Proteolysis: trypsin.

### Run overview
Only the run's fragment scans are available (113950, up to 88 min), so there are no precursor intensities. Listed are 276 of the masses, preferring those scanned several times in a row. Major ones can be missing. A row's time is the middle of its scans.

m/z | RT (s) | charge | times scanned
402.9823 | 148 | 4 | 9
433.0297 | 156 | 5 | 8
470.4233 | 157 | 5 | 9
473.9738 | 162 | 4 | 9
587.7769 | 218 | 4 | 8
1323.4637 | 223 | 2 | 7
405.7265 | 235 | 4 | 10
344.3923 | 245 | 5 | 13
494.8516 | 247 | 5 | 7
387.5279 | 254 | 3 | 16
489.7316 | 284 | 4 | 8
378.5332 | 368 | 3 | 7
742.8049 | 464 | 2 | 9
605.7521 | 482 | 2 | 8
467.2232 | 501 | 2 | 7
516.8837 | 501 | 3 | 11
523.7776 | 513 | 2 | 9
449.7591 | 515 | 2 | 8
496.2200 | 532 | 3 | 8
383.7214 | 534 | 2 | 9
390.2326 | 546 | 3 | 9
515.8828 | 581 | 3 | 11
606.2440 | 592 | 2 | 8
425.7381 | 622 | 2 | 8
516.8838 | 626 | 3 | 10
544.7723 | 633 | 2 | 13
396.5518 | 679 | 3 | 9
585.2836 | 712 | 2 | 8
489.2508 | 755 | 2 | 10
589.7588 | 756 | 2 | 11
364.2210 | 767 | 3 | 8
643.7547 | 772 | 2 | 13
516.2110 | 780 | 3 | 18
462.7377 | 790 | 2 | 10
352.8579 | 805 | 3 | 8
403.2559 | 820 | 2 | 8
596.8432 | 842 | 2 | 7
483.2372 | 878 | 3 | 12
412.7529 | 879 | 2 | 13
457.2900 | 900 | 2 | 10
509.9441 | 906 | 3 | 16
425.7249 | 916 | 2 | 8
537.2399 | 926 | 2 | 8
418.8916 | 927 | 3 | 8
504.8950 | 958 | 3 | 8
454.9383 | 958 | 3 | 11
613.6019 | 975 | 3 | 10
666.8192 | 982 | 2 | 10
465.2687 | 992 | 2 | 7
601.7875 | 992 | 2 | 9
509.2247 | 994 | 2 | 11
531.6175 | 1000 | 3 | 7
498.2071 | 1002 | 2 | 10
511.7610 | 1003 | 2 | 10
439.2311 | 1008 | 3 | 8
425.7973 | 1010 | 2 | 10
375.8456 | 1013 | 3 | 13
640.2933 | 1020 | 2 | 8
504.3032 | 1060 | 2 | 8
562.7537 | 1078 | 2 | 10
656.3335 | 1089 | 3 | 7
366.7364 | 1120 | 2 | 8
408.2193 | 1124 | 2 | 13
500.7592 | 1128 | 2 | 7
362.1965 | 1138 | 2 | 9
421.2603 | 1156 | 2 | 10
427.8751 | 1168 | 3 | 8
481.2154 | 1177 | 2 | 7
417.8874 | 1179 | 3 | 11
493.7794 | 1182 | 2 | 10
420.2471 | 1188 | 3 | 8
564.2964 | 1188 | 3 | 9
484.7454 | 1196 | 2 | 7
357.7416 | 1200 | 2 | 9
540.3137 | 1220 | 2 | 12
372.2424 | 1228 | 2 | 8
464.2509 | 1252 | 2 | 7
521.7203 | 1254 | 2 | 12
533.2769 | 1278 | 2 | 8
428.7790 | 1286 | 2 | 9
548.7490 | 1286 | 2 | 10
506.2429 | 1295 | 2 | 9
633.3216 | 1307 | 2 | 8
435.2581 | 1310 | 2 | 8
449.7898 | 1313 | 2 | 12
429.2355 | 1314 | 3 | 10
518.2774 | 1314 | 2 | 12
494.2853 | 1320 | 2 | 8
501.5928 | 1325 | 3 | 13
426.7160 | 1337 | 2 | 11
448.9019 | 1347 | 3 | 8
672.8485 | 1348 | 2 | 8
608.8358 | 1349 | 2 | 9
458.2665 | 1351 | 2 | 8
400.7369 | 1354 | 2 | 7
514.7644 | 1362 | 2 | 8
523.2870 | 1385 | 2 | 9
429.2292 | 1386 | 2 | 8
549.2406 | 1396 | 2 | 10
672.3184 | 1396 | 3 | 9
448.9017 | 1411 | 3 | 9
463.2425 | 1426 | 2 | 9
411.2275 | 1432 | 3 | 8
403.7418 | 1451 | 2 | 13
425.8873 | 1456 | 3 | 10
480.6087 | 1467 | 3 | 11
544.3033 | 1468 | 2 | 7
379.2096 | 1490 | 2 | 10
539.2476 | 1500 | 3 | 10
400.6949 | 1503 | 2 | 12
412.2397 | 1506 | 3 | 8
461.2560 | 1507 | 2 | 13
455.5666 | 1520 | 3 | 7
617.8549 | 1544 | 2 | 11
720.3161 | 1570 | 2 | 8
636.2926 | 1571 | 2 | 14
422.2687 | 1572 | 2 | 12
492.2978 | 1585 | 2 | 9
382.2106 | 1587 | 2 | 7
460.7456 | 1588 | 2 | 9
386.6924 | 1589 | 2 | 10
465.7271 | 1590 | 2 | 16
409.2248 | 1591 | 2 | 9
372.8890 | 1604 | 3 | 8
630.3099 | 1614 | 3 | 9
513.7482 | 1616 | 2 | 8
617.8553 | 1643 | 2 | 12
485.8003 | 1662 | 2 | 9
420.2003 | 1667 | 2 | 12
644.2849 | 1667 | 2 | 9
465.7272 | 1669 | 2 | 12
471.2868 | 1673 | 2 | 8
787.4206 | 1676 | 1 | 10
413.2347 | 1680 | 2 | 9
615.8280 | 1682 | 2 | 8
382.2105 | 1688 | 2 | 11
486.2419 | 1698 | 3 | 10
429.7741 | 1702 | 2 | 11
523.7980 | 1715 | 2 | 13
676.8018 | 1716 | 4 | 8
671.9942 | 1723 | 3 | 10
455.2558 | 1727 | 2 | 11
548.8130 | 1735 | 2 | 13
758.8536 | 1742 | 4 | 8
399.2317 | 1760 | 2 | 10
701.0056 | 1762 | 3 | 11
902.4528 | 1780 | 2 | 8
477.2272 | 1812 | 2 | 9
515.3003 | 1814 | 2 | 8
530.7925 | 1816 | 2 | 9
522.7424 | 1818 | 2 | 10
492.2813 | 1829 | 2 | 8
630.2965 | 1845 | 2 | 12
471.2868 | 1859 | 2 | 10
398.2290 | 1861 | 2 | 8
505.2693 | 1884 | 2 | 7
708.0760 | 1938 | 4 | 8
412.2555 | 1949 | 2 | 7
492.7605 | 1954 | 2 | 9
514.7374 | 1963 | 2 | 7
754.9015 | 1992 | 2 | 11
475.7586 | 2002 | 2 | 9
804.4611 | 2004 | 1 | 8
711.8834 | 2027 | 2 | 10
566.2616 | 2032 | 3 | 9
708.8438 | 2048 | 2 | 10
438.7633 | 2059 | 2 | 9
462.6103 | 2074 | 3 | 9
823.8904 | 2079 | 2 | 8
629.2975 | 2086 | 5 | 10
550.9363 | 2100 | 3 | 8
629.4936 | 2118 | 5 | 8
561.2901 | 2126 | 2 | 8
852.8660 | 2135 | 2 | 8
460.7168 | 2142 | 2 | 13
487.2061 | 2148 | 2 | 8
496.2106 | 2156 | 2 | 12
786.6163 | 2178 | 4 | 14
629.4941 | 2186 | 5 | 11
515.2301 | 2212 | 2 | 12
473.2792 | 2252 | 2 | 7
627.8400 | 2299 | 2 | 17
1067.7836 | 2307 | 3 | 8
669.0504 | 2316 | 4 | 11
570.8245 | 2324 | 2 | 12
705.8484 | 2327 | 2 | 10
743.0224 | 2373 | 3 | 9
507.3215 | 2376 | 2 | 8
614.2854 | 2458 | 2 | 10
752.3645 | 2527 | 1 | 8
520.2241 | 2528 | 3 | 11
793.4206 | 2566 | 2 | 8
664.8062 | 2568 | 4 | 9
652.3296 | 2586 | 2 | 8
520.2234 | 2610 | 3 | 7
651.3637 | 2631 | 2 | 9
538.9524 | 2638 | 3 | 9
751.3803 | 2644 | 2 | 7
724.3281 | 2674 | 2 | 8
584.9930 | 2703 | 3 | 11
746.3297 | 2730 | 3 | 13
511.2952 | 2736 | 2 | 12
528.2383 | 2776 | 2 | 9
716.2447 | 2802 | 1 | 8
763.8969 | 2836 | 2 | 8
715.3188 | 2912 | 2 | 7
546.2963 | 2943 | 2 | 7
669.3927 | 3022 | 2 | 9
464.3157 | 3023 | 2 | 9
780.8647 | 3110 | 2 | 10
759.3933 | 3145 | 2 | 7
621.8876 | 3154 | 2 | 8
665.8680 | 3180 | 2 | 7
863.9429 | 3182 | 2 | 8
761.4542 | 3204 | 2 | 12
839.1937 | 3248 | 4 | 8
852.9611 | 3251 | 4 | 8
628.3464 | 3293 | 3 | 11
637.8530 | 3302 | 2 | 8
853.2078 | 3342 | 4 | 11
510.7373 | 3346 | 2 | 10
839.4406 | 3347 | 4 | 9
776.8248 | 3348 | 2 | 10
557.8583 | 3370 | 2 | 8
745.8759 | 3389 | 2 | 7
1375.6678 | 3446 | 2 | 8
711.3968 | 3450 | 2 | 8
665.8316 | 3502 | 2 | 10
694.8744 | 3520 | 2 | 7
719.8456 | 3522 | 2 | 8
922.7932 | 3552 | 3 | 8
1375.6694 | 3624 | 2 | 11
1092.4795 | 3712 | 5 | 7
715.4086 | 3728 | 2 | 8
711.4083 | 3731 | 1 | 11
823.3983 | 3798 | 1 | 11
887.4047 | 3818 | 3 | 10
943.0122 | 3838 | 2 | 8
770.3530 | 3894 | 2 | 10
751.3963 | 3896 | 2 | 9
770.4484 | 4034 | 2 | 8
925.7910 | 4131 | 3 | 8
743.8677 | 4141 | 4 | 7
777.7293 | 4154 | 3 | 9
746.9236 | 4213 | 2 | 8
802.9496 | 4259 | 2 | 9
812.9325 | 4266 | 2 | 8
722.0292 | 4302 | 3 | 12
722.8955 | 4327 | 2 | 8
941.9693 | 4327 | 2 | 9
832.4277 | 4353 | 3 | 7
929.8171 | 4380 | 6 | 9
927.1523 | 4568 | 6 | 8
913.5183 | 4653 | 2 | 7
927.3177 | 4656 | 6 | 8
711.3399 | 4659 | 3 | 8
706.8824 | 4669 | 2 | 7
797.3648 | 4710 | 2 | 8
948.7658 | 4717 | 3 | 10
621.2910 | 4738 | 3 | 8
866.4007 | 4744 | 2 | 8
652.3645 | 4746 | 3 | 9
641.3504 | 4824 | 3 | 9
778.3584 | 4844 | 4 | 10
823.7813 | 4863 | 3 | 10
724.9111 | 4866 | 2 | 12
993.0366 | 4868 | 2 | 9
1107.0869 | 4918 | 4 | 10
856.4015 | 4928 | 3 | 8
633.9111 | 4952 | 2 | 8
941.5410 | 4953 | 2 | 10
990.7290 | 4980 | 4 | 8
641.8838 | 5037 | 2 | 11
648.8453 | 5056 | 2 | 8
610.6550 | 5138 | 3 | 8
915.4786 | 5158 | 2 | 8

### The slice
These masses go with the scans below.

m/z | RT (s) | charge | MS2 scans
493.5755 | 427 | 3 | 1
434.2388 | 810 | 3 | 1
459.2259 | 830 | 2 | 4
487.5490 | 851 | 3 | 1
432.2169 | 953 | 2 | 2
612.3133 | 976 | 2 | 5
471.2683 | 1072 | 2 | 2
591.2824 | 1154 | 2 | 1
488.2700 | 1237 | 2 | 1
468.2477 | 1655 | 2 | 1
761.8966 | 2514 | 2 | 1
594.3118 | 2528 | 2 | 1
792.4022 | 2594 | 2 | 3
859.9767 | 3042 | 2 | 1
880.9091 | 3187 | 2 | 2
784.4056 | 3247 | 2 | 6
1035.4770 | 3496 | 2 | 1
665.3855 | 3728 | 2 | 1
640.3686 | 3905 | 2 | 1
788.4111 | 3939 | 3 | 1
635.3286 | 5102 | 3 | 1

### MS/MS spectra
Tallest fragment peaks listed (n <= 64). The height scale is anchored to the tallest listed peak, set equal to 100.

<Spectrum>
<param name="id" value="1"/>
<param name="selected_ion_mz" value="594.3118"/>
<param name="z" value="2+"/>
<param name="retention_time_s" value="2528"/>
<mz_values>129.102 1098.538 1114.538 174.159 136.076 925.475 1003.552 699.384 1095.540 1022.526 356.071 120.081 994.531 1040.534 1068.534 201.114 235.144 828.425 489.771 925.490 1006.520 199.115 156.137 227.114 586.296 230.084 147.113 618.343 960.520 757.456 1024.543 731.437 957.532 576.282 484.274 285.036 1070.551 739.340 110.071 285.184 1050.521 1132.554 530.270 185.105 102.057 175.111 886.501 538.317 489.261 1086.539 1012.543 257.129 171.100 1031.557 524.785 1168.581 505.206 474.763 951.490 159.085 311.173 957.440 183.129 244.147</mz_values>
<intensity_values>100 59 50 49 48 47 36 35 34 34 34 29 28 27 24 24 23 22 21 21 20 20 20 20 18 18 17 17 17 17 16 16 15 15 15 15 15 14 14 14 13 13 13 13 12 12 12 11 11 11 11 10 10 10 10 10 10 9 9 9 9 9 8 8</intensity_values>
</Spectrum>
Annotated peaks: {"y(4)": 586.30, "y(5)": 699.38, "y(6)": 828.43, "y(7)": 925.48, "y(8)": 1024.54, "y(8)-H2O": 1006.52, "a(2)": 235.14, "F immonium": 120.08, "Y immonium": 136.08}
Peptide matches:
#1 YVPEIFYTR, probability 85%
#2 something else, probability 15%

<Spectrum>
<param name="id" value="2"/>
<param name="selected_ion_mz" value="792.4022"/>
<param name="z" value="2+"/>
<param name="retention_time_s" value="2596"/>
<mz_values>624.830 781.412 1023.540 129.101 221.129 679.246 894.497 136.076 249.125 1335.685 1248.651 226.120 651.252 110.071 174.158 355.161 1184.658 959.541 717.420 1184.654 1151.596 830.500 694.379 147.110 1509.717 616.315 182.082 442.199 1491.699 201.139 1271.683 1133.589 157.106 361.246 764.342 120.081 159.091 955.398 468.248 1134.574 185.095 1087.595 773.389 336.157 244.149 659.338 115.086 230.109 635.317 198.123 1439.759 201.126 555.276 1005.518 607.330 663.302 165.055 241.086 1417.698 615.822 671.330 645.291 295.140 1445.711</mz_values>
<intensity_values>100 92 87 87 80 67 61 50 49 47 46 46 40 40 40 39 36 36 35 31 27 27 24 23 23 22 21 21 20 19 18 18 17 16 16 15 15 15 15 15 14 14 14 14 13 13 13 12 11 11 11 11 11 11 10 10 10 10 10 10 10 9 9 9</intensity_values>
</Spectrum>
Annotated peaks: {"y(1)": 147.11, "y(3)": 361.25, "y(6)": 694.38, "y(7)": 781.41, "y(8)": 894.50, "y(9)": 1023.54, "y(10)": 1151.60, "y(11)": 1248.65, "y(11) 2+": 624.83, "y(12)": 1335.69, "b(2)": 249.13, "b(3)": 336.16, "y(1)-H2O": 129.10, "y(7)-CH4SO": 717.42, "y(8)-CH4SO": 830.50, "y(9)-CH4SO": 959.54, "y(10)-CH4SO": 1087.60, "y(10)-H2O": 1133.59, "y(10)-NH3": 1134.57, "y(11)-CH4SO": 1184.65, "y(11)-H2O 2+": 615.82, "y(11)-NH3 2+": 616.32, "y(12)-CH4SO": 1271.68, "y(12)-H2O 2+": 659.34, "a(2)": 221.13, "internal PQ-CO": 198.12, "internal PQ": 226.12, "internal PQE": 355.16, "internal PQEI": 468.25, "internal PQEIS": 555.28, "F immonium": 120.08}
Peptide matches:
#1 TFSPQEISSM[Oxidation]VLTK, probability 99%

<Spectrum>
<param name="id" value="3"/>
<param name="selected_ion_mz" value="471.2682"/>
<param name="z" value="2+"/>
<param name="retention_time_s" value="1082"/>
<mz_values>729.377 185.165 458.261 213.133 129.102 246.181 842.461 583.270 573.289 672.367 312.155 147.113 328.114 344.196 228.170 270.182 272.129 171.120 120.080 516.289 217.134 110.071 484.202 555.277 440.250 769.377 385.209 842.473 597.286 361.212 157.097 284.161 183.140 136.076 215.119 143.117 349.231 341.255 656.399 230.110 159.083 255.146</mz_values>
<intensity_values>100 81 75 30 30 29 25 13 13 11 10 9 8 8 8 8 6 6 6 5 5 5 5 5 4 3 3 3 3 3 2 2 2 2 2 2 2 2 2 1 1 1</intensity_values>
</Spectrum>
Annotated peaks: {"y(1)": 147.11, "y(2)": 246.18, "y(3)": 361.21, "y(4)": 458.26, "y(5)": 573.29, "y(7)": 729.38, "y(8)": 842.46, "b(3)": 270.18, "y(1)-H2O": 129.10, "y(2)-H2O": 228.17, "y(4)-H2O": 440.25, "y(5)-H2O": 555.28, "a(2)": 185.17, "internal GV": 157.10, "internal VDP": 312.16, "internal DPD": 328.11, "internal LGVD": 385.21}
Peptide matches:
#1 VLGVDPDVK, probability 99%

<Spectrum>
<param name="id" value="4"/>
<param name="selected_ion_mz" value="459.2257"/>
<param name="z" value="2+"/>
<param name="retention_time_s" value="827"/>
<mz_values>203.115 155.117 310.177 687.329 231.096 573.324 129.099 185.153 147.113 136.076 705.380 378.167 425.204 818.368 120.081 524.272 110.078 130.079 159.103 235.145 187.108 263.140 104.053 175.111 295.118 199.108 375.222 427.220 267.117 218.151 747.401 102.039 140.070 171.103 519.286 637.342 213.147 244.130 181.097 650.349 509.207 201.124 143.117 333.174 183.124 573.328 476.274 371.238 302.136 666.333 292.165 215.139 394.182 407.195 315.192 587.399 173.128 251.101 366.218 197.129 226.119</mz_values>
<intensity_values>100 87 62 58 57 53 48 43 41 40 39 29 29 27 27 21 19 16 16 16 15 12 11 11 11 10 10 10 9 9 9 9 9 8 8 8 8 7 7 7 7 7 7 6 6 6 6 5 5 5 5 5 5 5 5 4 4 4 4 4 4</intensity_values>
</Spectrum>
Annotated peaks: {"y(1)": 147.11, "y(2)": 310.18, "y(3)": 425.20, "y(4)": 524.27, "y(5)": 687.33, "y(6)": 818.37, "b(3)": 394.18, "y(2)-H2O": 292.17, "y(3)-H2O": 407.20, "internal YVD": 378.17, "internal MYVD": 509.21, "M immonium": 104.05, "Y immonium": 136.08}
Peptide matches:
#1 VMYVDYK, probability 99%

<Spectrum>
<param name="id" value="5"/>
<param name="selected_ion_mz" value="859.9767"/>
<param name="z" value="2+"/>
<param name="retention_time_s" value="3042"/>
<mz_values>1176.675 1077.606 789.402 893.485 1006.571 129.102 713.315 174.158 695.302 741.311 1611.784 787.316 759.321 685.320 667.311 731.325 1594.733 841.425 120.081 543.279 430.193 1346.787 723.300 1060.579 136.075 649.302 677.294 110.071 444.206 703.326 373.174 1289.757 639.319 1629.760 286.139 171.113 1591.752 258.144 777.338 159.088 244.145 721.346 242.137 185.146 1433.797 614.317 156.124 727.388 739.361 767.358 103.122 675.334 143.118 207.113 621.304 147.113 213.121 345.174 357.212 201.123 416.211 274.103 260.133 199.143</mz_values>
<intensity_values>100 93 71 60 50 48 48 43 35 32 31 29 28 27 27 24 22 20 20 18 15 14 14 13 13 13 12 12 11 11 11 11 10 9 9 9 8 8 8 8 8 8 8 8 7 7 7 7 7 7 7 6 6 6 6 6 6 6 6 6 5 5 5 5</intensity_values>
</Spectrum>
Annotated peaks: {"y(7)": 893.49, "y(8)": 1006.57, "y(9)": 1077.61, "y(10)": 1176.68, "y(11)": 1289.76, "y(12)": 1346.79, "y(13)": 1433.80, "b(2)": 171.11, "b(3)": 286.14, "b(4)": 373.17, "b(5)": 430.19, "b(6)": 543.28, "y(9)-NH3": 1060.58, "a(2)": 143.12, "a(3)": 258.14, "internal ADS": 274.10, "internal SGIV": 357.21, "Y immonium": 136.08}
Peptide matches:
#1 VADSGIVALSYQQVLR, probability 99%

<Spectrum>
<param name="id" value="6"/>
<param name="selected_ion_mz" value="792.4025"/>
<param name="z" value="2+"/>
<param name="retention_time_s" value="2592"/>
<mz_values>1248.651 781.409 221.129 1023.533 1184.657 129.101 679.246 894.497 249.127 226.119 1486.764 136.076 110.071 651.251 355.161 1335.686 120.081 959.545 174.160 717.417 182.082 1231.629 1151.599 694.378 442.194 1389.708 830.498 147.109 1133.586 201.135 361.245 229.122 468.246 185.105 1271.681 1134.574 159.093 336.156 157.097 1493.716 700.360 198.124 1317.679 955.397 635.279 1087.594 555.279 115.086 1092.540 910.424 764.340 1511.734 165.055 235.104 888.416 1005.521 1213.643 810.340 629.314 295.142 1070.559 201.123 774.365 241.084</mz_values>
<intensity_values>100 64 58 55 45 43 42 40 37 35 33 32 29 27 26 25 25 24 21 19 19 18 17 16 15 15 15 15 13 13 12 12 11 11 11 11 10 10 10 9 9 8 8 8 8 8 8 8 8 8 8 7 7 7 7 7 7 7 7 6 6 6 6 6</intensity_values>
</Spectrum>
Same precursor as scan 2 and at about the same time. Recurring here: that scan's y(3), y(6), y(7), y(8), y(9), y(10), y(11) and y(12).
Annotated peaks: {"y(3)": 361.25, "y(6)": 694.38, "y(7)": 781.41, "y(8)": 894.50, "y(9)": 1023.53, "y(10)": 1151.60, "y(11)": 1248.65, "y(12)": 1335.69, "b(2)": 249.13, "b(3)": 336.16, "y(1)-H2O": 129.10, "y(7)-CH4SO": 717.42, "y(8)-CH4SO": 830.50, "y(9)-CH4SO": 959.55, "y(9)-H2O": 1005.52, "y(10)-CH4SO": 1087.59, "y(10)-H2O": 1133.59, "y(10)-NH3": 1134.57, "y(11)-CH4SO": 1184.66, "y(11)-NH3": 1231.63, "y(12)-CH4SO": 1271.68, "y(12)-H2O": 1317.68, "a(2)": 221.13, "internal PQ-CO": 198.12, "internal IS": 201.12, "internal PQ": 226.12, "internal PQE": 355.16, "internal SPQE": 442.19, "internal PQEI": 468.25, "internal PQEIS": 555.28, "F immonium": 120.08}
Peptide matches:
#1 TFSPQEISSM[Oxidation]VLTK, probability 99%

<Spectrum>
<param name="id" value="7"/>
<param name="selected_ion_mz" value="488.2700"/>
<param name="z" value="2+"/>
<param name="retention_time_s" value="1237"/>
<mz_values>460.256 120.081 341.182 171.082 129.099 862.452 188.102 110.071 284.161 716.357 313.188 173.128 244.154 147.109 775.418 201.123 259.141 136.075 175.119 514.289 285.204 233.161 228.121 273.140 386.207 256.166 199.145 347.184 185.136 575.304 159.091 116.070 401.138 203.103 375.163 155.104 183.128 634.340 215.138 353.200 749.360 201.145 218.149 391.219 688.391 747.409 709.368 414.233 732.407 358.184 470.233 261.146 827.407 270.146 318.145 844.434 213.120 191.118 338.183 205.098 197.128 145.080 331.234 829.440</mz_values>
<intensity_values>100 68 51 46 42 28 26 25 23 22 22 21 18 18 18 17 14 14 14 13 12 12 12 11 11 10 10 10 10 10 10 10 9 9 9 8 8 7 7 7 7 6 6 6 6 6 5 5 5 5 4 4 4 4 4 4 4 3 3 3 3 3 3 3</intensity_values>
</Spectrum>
Annotated peaks: {"y(2)": 218.15, "y(3)": 331.23, "y(5)": 575.30, "y(6)": 688.39, "y(7)": 775.42, "y(8)": 862.45, "b(2)": 201.12, "b(8)": 829.44, "y(8)-H2O": 844.43, "b(3)-H2O": 270.15, "a(2)": 173.13}
Peptide matches:
#1 LSSIEDIAK, probability 90%

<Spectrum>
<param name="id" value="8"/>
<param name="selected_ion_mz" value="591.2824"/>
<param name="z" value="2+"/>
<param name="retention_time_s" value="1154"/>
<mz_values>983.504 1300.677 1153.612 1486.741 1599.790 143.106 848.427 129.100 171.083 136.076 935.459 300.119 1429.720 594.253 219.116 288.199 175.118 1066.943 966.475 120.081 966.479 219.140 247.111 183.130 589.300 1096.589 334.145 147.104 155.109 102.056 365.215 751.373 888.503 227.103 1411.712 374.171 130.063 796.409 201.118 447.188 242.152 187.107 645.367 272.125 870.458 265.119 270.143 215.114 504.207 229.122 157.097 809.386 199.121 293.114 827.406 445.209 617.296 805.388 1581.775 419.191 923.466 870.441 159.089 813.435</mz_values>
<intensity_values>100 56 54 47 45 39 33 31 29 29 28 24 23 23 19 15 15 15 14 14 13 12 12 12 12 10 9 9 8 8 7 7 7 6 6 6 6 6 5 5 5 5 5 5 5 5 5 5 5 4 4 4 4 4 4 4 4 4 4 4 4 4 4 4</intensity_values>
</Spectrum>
Annotated peaks: {"y(1)": 175.12, "y(2)": 288.20, "y(6)": 751.37, "y(7)": 848.43, "y(8)": 935.46, "b(2)": 247.11, "b(3)": 334.15, "b(3)-CH4SO": 270.14, "a(2)": 219.12, "F immonium": 120.08}
Peptide matches:
#1 M[Oxidation]VSPSFNDIR, probability 99%

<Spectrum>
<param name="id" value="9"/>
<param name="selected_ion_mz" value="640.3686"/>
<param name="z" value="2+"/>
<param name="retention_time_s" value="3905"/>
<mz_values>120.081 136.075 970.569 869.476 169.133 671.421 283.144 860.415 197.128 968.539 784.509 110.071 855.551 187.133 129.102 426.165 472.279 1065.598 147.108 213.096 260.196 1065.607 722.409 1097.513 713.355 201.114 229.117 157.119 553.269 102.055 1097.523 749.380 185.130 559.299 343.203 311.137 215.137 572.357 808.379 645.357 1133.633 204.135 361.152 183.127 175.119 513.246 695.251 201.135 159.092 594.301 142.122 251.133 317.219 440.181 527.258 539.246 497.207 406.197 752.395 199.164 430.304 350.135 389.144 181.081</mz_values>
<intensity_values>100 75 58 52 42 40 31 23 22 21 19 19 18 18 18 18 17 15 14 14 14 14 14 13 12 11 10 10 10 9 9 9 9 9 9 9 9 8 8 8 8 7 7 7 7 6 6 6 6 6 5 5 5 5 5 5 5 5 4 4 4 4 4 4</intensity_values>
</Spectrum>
Annotated peaks: {"y(2)": 204.14, "y(3)": 317.22, "y(4)": 430.30, "y(6)": 722.41, "y(7)": 869.48, "y(8)": 968.54, "y(9)": 1065.60, "b(2)": 215.14, "b(10)": 1133.63, "y(1)-H2O": 129.10, "b(2)-H2O": 197.13, "internal YEL": 406.20, "internal FYE": 440.18, "internal VFYE": 539.25, "internal FYEL": 553.27, "E immonium": 102.06, "F immonium": 120.08, "Y immonium": 136.08}
Peptide matches:
#1 LTPVFYELLGK, probability 99%
Further peaks fit a co-eluting peptide: FYDAIVNALVR, 2+, precursor 640.85. Ions: y(1) 175.12, b(2) 311.14, b(3) 426.17, y(6) 671.42, y(7) 784.51, y(9) 970.57

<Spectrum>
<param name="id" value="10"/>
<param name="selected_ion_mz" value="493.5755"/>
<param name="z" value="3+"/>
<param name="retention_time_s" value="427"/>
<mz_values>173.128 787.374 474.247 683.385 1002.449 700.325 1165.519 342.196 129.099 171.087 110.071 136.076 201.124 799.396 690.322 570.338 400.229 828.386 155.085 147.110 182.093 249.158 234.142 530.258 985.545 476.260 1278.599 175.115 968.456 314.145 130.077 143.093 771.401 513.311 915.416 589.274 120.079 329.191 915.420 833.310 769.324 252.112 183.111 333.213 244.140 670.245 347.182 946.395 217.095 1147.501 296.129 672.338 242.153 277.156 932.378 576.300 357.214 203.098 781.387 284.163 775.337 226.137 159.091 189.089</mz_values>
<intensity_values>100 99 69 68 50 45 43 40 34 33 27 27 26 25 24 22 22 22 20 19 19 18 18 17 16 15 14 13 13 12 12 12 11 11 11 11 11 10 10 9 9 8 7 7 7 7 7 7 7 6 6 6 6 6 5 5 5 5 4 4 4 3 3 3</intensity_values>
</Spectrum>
Annotated peaks: {"y(1)": 147.11, "y(2)": 234.14, "y(3)": 333.21, "y(5)": 576.30, "y(7)": 828.39, "y(8)": 915.42, "y(9)": 1002.45, "y(10)": 1165.52, "y(11)": 1278.60, "b(2)": 201.12, "y(10)-H2O": 1147.50, "b(2)-H2O": 183.11, "a(2)": 173.13, "H immonium": 110.07, "Y immonium": 136.08}
Peptide matches:
#1 SLIYSSHDQDVSK, probability 99%

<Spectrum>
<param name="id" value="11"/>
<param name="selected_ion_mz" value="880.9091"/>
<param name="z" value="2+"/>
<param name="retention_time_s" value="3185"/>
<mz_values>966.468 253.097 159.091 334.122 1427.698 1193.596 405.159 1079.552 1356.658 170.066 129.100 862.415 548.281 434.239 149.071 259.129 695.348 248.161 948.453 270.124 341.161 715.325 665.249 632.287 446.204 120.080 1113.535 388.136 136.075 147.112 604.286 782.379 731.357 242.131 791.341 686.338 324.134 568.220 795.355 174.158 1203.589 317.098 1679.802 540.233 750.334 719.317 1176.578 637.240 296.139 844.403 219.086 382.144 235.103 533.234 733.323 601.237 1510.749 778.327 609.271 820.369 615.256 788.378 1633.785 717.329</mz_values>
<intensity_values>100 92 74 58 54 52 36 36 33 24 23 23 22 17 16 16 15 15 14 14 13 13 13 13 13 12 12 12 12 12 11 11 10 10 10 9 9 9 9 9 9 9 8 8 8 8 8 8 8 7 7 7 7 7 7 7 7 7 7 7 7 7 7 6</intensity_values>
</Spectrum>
Annotated peaks: {"y(1)": 147.11, "y(2)": 248.16, "y(3)": 434.24, "y(4)": 548.28, "y(5)": 695.35, "y(6)": 782.38, "y(8)": 966.47, "y(9)": 1079.55, "y(10)": 1193.60, "y(11)": 1356.66, "y(12)": 1427.70, "b(2)": 334.12, "b(3)": 405.16, "b(4)": 568.22, "b(6)": 795.36, "y(7)-NH3": 862.42, "y(8)-H2O": 948.45, "y(10)-NH3": 1176.58, "b(2)-CH4SO": 270.12, "b(3)-CH4SO": 341.16, "b(6)-NH3": 778.33, "internal M[Oxidation]AY": 382.14, "internal PSFN": 446.20, "internal PSFNW": 632.29, "F immonium": 120.08, "Y immonium": 136.08, "W immonium": 159.09}
Peptide matches:
#1 WM[Oxidation]AYNLSPSFNWTK, probability 99%

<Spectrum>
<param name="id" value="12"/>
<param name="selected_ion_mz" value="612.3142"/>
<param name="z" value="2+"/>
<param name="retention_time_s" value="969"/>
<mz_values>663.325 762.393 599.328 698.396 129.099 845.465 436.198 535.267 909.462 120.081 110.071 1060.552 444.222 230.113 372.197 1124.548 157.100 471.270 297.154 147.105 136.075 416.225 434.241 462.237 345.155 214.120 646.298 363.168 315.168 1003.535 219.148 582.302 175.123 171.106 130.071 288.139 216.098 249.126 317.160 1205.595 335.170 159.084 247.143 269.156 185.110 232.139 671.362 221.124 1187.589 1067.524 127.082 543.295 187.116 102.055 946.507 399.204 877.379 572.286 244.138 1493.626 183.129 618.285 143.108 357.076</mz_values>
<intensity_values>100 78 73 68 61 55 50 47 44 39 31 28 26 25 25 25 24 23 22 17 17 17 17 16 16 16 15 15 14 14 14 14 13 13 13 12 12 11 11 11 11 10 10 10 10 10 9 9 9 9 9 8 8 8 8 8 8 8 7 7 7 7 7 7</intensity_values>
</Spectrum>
Annotated peaks: {"y(2)": 232.14, "y(4)": 436.20, "y(5)": 535.27, "y(6)": 663.33, "y(7)": 762.39, "y(8)": 909.46, "y(10)": 1067.52, "y(11)": 1124.55, "b(2)": 157.10, "b(3)": 214.12, "b(4)": 315.17, "b(5)": 462.24, "b(9)": 845.47, "y(4)-CH4SO": 372.20, "y(5)-CH4SO": 471.27, "y(6)-CH4SO": 599.33, "y(6)-NH3": 646.30, "y(7)-CH4SO": 698.40, "y(9)-CH4SO": 946.51, "y(10)-CH4SO": 1003.54, "y(11)-CH4SO": 1060.55, "b(4)-H2O": 297.15, "b(5)-H2O": 444.22, "b(6)-H2O": 543.30, "b(7)-H2O": 671.36, "a(5)": 434.24, "internal GGT": 216.10, "internal FV-CO": 219.15, "internal FV": 247.14, "internal GGTF": 363.17, "F immonium": 120.08}
Peptide matches:
#1 VGGTFVQVGM[Oxidation]GR, probability 99%

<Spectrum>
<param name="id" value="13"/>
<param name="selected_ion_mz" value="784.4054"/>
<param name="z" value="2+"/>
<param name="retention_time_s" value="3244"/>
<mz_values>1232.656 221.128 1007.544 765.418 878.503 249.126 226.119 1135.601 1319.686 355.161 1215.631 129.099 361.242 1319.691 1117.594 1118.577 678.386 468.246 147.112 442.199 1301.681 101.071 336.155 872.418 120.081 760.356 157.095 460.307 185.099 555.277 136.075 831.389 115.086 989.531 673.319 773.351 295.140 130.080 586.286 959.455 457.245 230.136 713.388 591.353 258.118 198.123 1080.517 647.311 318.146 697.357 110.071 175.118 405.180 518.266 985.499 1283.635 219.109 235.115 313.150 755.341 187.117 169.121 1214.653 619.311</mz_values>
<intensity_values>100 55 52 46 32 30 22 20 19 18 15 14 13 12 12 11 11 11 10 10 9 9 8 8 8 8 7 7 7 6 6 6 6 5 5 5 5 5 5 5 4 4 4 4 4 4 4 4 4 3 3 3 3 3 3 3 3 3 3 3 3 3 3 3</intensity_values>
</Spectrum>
Compared with scan 2, the neutral mass is about 15.99 Da lighter. Shared peaks include scan 2's b(2), b(3), y(1) and y(3). Shifted by that mass: that scan's y(6) to 678.39, y(7) to 765.42, y(8) to 878.50, y(9) to 1007.54, y(10) to 1135.60.
Annotated peaks: {"y(1)": 147.11, "y(3)": 361.24, "y(5)": 591.35, "y(6)": 678.39, "y(7)": 765.42, "y(8)": 878.50, "y(9)": 1007.54, "y(10)": 1135.60, "y(11)": 1232.66, "y(12)": 1319.69, "b(2)": 249.13, "b(3)": 336.16, "y(9)-H2O": 989.53, "y(10)-H2O": 1117.59, "y(10)-NH3": 1118.58, "y(11)-H2O": 1214.65, "y(11)-NH3": 1215.63, "y(12)-H2O": 1301.68, "b(3)-H2O": 318.15, "b(8)-H2O": 872.42, "b(9)-H2O": 959.46, "a(2)": 221.13, "internal PQ-CO": 198.12, "internal PQ": 226.12, "internal SPQ-H2O": 295.14, "internal SPQ": 313.15, "internal PQE": 355.16, "internal SSMV": 405.18, "internal PQEI": 468.25, "internal PQEIS": 555.28, "Q immonium": 101.07, "F immonium": 120.08}
Peptide matches:
#1 TFSPQEISSMVLTK, probability 99%

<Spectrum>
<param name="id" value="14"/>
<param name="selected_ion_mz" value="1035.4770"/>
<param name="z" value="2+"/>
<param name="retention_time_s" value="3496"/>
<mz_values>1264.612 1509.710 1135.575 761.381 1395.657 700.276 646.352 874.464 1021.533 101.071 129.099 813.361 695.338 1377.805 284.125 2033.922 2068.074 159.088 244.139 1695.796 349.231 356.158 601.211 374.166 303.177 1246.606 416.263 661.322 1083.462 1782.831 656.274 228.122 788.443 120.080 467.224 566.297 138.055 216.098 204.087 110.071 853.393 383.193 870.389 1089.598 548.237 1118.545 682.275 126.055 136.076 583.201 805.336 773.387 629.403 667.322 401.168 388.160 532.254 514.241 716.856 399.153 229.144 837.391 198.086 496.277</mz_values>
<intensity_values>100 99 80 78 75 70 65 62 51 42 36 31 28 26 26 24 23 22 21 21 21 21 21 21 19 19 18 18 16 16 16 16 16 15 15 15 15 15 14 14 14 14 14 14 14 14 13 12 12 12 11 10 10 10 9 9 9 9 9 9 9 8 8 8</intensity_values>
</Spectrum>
Annotated peaks: {"y(2)": 303.18, "y(3)": 416.26, "y(5)": 646.35, "y(6)": 761.38, "y(7)": 874.46, "y(8)": 1021.53, "y(9)": 1135.58, "y(10)": 1264.61, "y(11)": 1395.66, "y(12)": 1509.71, "y(13)": 1695.80, "y(14)": 1782.83, "b(4)": 374.17, "b(7)": 805.34, "y(9)-NH3": 1118.55, "y(10)-H2O": 1246.61, "b(4)-H2O": 356.16, "b(6)-H2O": 656.27, "internal SQ-H2O": 198.09, "internal SQ": 216.10, "internal SWN": 388.16, "Q immonium": 101.07, "F immonium": 120.08}
Peptide matches:
#1 ASQSWNMENFIDTEIQR via the M+1 peak, probability 99%

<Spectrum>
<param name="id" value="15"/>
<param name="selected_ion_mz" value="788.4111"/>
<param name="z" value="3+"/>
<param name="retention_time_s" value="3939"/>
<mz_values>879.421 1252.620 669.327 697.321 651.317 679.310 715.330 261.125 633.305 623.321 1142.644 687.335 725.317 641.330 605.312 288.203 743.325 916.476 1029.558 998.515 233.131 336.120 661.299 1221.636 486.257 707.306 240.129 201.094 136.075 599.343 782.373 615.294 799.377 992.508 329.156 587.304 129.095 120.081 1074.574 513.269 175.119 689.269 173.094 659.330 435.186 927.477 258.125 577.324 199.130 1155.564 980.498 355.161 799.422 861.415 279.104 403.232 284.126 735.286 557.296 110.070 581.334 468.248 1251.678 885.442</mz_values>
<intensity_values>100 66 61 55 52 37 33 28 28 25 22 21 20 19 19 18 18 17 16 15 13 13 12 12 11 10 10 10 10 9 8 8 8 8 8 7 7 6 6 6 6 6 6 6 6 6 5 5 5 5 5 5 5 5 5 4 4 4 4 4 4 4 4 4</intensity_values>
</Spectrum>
Annotated peaks: {"y(1)": 175.12, "y(2)": 288.20, "y(3)": 403.23, "y(6)": 782.37, "y(7)": 879.42, "y(8)": 992.51, "y(9)": 1155.56, "y(10)": 1252.62, "b(5)": 486.26, "b(6)": 599.34, "b(8)": 799.42, "b(9)": 927.48, "b(10)": 998.52, "y(7)-H2O": 861.42, "b(3)-H2O": 284.13, "b(4)-H2O": 355.16, "b(5)-H2O": 468.25, "b(6)-H2O": 581.33, "b(10)-H2O": 980.50, "a(2)": 173.09, "Y immonium": 136.08}
Peptide matches:
#1 AETALIAEQAIPYIPTYDDLR, probability 99%

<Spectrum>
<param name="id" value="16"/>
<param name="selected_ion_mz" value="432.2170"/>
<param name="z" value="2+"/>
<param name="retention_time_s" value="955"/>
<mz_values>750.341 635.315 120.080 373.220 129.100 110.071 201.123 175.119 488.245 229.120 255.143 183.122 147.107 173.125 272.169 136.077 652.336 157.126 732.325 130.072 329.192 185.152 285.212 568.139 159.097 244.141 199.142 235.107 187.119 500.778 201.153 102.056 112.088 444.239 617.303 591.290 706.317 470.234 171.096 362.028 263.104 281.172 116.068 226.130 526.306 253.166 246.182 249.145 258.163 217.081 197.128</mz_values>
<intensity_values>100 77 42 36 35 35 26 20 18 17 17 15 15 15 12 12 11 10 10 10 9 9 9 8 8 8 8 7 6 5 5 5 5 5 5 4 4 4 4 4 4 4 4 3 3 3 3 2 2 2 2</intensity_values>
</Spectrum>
Annotated peaks: {"y(1)": 175.12, "y(2)": 272.17, "y(3)": 373.22, "y(4)": 488.25, "y(5)": 635.32, "y(6)": 750.34, "b(2)": 229.12, "y(2)-NH3": 255.14, "y(4)-H2O": 470.23, "y(5)-H2O": 617.30, "y(6)-H2O": 732.33, "a(2)": 201.12, "internal DT": 217.08, "internal DF-CO": 235.11, "internal DF": 263.10, "R-NH3 immonium": 112.09, "F immonium": 120.08}
Peptide matches:
#1 IDFDTPR, probability 99%

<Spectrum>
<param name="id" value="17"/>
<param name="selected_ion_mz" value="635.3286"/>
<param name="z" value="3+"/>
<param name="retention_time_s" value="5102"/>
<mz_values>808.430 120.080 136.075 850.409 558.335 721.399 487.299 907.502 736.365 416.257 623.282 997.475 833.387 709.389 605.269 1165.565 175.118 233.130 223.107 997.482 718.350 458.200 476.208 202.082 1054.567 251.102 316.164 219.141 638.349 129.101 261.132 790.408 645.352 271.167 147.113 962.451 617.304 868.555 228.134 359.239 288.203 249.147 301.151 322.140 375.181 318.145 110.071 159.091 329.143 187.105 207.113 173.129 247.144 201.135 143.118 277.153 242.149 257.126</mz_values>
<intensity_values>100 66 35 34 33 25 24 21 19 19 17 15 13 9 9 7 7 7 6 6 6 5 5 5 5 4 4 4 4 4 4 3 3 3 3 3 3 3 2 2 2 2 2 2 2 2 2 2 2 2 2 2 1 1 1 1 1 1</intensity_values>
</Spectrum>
Annotated peaks: {"y(1)": 175.12, "y(2)": 288.20, "y(3)": 359.24, "y(4)": 416.26, "y(5)": 487.30, "y(6)": 558.34, "y(7)": 721.40, "y(8)": 808.43, "y(9)": 907.50, "y(10)": 1054.57, "b(3)": 318.15, "b(5)": 476.21, "b(6)": 623.28, "b(7)": 736.37, "b(8)": 850.41, "b(9)": 997.48, "b(5)-H2O": 458.20, "b(6)-H2O": 605.27, "b(7)-H2O": 718.35, "b(8)-NH3": 833.39, "b(11)-H2O": 1165.57, "a(2)": 233.13, "internal SY-CO": 223.11, "internal LN": 228.13, "internal GAL": 242.15, "internal FV": 247.14, "internal SY": 251.10, "internal SYA": 322.14, "F immonium": 120.08, "Y immonium": 136.08}
Peptide matches:
#1 PYGGTFLNFVSYAAGALR, probability 99%

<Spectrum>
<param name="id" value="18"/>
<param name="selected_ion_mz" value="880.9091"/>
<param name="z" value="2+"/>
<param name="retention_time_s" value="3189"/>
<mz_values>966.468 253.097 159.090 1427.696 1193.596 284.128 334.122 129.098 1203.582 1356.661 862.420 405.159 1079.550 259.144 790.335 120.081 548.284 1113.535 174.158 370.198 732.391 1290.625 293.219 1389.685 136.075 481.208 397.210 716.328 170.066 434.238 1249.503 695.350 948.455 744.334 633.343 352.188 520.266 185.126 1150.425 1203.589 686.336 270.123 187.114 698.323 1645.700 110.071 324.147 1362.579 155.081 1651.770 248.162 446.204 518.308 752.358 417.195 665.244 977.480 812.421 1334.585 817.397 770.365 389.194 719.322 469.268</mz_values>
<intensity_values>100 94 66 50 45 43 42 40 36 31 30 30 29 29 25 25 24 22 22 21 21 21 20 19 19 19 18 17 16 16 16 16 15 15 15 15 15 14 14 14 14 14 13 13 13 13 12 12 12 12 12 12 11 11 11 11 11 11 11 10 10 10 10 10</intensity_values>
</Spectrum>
Same precursor as scan 11 and at about the same time. Shared peaks include that scan's y(3), y(4), y(5), y(8), y(9), y(10), y(11) and y(12).
Annotated peaks: {"y(2)": 248.16, "y(3)": 434.24, "y(4)": 548.28, "y(5)": 695.35, "y(8)": 966.47, "y(9)": 1079.55, "y(10)": 1193.60, "y(11)": 1356.66, "y(12)": 1427.70, "b(2)": 334.12, "b(3)": 405.16, "y(7)-NH3": 862.42, "y(8)-H2O": 948.46, "b(2)-CH4SO": 270.12, "b(5)-NH3": 665.24, "internal PSFN": 446.20, "F immonium": 120.08, "Y immonium": 136.08, "W immonium": 159.09}
Peptide matches:
#1 WM[Oxidation]AYNLSPSFNWTK, probability 98%

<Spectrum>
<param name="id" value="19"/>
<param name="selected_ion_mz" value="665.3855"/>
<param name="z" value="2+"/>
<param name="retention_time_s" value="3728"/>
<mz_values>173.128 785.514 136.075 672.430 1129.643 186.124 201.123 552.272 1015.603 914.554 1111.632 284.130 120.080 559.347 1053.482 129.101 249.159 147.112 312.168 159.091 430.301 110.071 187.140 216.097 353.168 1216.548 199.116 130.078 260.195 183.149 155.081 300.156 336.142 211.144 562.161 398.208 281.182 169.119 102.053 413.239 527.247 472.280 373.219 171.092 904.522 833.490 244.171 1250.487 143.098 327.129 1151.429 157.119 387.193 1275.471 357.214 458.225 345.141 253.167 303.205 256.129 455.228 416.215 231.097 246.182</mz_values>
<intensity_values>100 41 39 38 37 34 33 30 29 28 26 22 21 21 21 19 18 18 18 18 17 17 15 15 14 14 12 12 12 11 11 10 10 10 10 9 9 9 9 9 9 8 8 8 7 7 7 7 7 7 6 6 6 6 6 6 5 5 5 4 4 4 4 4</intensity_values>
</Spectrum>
Annotated peaks: {"y(1)": 147.11, "y(2)": 260.20, "y(4)": 430.30, "y(5)": 559.35, "y(6)": 672.43, "y(7)": 785.51, "y(8)": 914.55, "y(9)": 1015.60, "y(10)": 1129.64, "b(2)": 201.12, "b(4)": 416.22, "y(1)-H2O": 129.10, "y(10)-H2O": 1111.63, "b(4)-H2O": 398.21, "b(5)-H2O": 527.25, "a(2)": 173.13, "internal NT": 216.10, "internal TE": 231.10, "internal IEG": 300.16, "internal NTE-H2O": 327.13, "internal NTE": 345.14, "internal IIEG": 413.24, "internal LNTE": 458.23}
Peptide matches:
#1 SLNTEIIEGLLK, probability 99%

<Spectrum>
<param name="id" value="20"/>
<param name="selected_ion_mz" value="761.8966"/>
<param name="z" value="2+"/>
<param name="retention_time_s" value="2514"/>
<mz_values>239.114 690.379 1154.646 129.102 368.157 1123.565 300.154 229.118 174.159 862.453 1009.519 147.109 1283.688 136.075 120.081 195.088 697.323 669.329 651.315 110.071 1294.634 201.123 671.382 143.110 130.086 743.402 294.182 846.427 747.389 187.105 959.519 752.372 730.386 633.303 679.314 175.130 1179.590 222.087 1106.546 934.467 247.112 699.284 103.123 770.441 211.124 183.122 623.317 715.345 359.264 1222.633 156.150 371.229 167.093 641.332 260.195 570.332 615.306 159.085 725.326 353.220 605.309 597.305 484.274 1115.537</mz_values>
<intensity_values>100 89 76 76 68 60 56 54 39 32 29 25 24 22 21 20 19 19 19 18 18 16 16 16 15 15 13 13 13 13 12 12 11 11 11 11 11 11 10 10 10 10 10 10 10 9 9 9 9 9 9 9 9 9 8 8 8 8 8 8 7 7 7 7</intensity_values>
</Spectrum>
Annotated peaks: {"y(2)": 294.18, "y(4)": 570.33, "y(5)": 671.38, "y(6)": 770.44, "y(10)": 1154.65, "y(11)": 1283.69, "b(2)": 239.11, "b(3)": 368.16, "b(10)": 1115.54, "y(1)-H2O": 129.10, "y(1)-NH3": 130.09, "b(9)-H2O": 934.47, "internal PSTVV": 484.27, "H immonium": 110.07, "F immonium": 120.08, "Y immonium": 136.08}
Peptide matches:
#1 THEPSTVVTYLFK via the M+1 peak, probability 90%
#2 IDAVNFDDSSVVIK via the M+1 peak, probability 5%
Another sequence also explains some of the peaks.

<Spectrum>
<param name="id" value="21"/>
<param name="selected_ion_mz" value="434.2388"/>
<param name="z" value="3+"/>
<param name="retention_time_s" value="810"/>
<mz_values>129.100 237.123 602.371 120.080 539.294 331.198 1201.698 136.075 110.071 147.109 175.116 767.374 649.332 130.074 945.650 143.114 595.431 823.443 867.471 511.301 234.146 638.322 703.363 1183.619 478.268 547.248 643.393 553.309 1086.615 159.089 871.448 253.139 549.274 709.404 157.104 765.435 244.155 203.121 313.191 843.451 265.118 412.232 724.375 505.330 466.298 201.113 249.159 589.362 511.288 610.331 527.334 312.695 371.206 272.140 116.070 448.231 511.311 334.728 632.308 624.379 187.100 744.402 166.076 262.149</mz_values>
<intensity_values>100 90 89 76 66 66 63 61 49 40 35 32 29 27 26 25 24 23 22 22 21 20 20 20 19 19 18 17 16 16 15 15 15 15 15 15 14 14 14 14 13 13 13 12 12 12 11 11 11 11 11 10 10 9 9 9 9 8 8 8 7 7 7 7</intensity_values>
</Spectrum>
Annotated peaks: {"y(2)": 234.15, "y(3)": 331.20, "y(4)": 478.27, "y(6)": 649.33, "y(10)": 1086.62, "b(3)": 371.21, "b(5)": 539.29, "b(7)": 709.40, "b(8)": 823.44, "b(8) 2+": 412.23, "y(3)-H2O": 313.19, "y(6)-NH3": 632.31, "y(7)-H2O": 744.40, "y(11)-H2O": 1183.62, "a(5)": 511.30, "F immonium": 120.08}
Peptide matches:
#1 VDRPALGNFPSK, probability 99%

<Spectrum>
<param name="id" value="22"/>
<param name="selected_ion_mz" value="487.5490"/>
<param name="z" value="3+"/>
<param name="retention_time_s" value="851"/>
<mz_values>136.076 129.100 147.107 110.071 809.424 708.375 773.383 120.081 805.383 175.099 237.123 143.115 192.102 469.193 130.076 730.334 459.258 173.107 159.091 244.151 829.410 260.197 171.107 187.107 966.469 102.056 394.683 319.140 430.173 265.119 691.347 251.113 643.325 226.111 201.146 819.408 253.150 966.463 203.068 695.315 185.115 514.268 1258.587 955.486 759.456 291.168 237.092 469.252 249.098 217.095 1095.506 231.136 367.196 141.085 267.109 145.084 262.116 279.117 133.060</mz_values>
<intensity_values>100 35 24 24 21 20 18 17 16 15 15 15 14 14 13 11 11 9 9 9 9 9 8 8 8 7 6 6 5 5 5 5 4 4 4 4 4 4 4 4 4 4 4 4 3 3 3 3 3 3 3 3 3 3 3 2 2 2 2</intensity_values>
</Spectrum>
Annotated peaks: {"y(3)": 367.20, "y(4)": 514.27, "y(6)": 730.33, "y(7)": 829.41, "y(8)": 966.47, "y(9)": 1095.51, "y(10)": 1258.59, "b(2)": 203.07, "internal YEH": 430.17, "E immonium": 102.06, "H immonium": 110.07, "F immonium": 120.08, "Y immonium": 136.08}
Peptide matches:
#1 SDYEHVSEFGYK, probability 99%

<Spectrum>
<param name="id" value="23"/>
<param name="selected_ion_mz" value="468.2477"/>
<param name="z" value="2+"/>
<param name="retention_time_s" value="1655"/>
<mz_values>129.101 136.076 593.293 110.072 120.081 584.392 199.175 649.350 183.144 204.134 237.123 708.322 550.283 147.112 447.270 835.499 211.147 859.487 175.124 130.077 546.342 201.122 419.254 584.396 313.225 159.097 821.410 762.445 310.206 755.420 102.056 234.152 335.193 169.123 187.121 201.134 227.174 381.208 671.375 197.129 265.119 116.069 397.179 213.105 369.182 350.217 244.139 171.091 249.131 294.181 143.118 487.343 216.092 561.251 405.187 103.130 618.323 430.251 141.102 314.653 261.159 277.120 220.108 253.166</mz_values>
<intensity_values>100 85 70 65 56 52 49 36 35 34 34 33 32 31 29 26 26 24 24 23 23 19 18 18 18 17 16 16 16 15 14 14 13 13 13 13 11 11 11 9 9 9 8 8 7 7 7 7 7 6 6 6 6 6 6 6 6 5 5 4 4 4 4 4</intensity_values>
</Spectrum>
Annotated peaks: {"y(1)": 147.11, "y(2)": 294.18, "y(3)": 381.21, "y(5)": 593.29, "y(6)": 708.32, "y(7)": 821.41, "b(2)": 227.17, "y(1)-H2O": 129.10, "F immonium": 120.08}
Peptide matches:
#1 LLDPDSFK via the M+1 peak, probability 99%

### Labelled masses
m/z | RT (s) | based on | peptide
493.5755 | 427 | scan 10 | SLIYSSHDQDVSK
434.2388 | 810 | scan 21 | VDRPALGNFPSK
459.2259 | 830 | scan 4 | VMYVDYK
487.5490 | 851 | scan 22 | SDYEHVSEFGYK
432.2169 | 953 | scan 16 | IDFDTPR
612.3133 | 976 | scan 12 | VGGTFVQVGM[Oxidation]GR
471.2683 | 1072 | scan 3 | VLGVDPDVK
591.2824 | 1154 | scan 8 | M[Oxidation]VSPSFNDIR
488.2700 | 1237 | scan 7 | LSSIEDIAK
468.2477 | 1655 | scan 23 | LLDPDSFK via the M+1 peak
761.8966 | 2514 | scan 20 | THEPSTVVTYLFK via the M+1 peak
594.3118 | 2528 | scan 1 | YVPEIFYTR
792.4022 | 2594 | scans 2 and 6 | TFSPQEISSM[Oxidation]VLTK
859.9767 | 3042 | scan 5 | VADSGIVALSYQQVLR
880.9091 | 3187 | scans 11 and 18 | WM[Oxidation]AYNLSPSFNWTK
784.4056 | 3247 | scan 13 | TFSPQEISSMVLTK
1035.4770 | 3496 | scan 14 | ASQSWNMENFIDTEIQR via the M+1 peak
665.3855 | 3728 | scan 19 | SLNTEIIEGLLK
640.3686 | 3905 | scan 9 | LTPVFYELLGK
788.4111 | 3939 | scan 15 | AETALIAEQAIPYIPTYDDLR
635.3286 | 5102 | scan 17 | PYGGTFLNFVSYAAGALR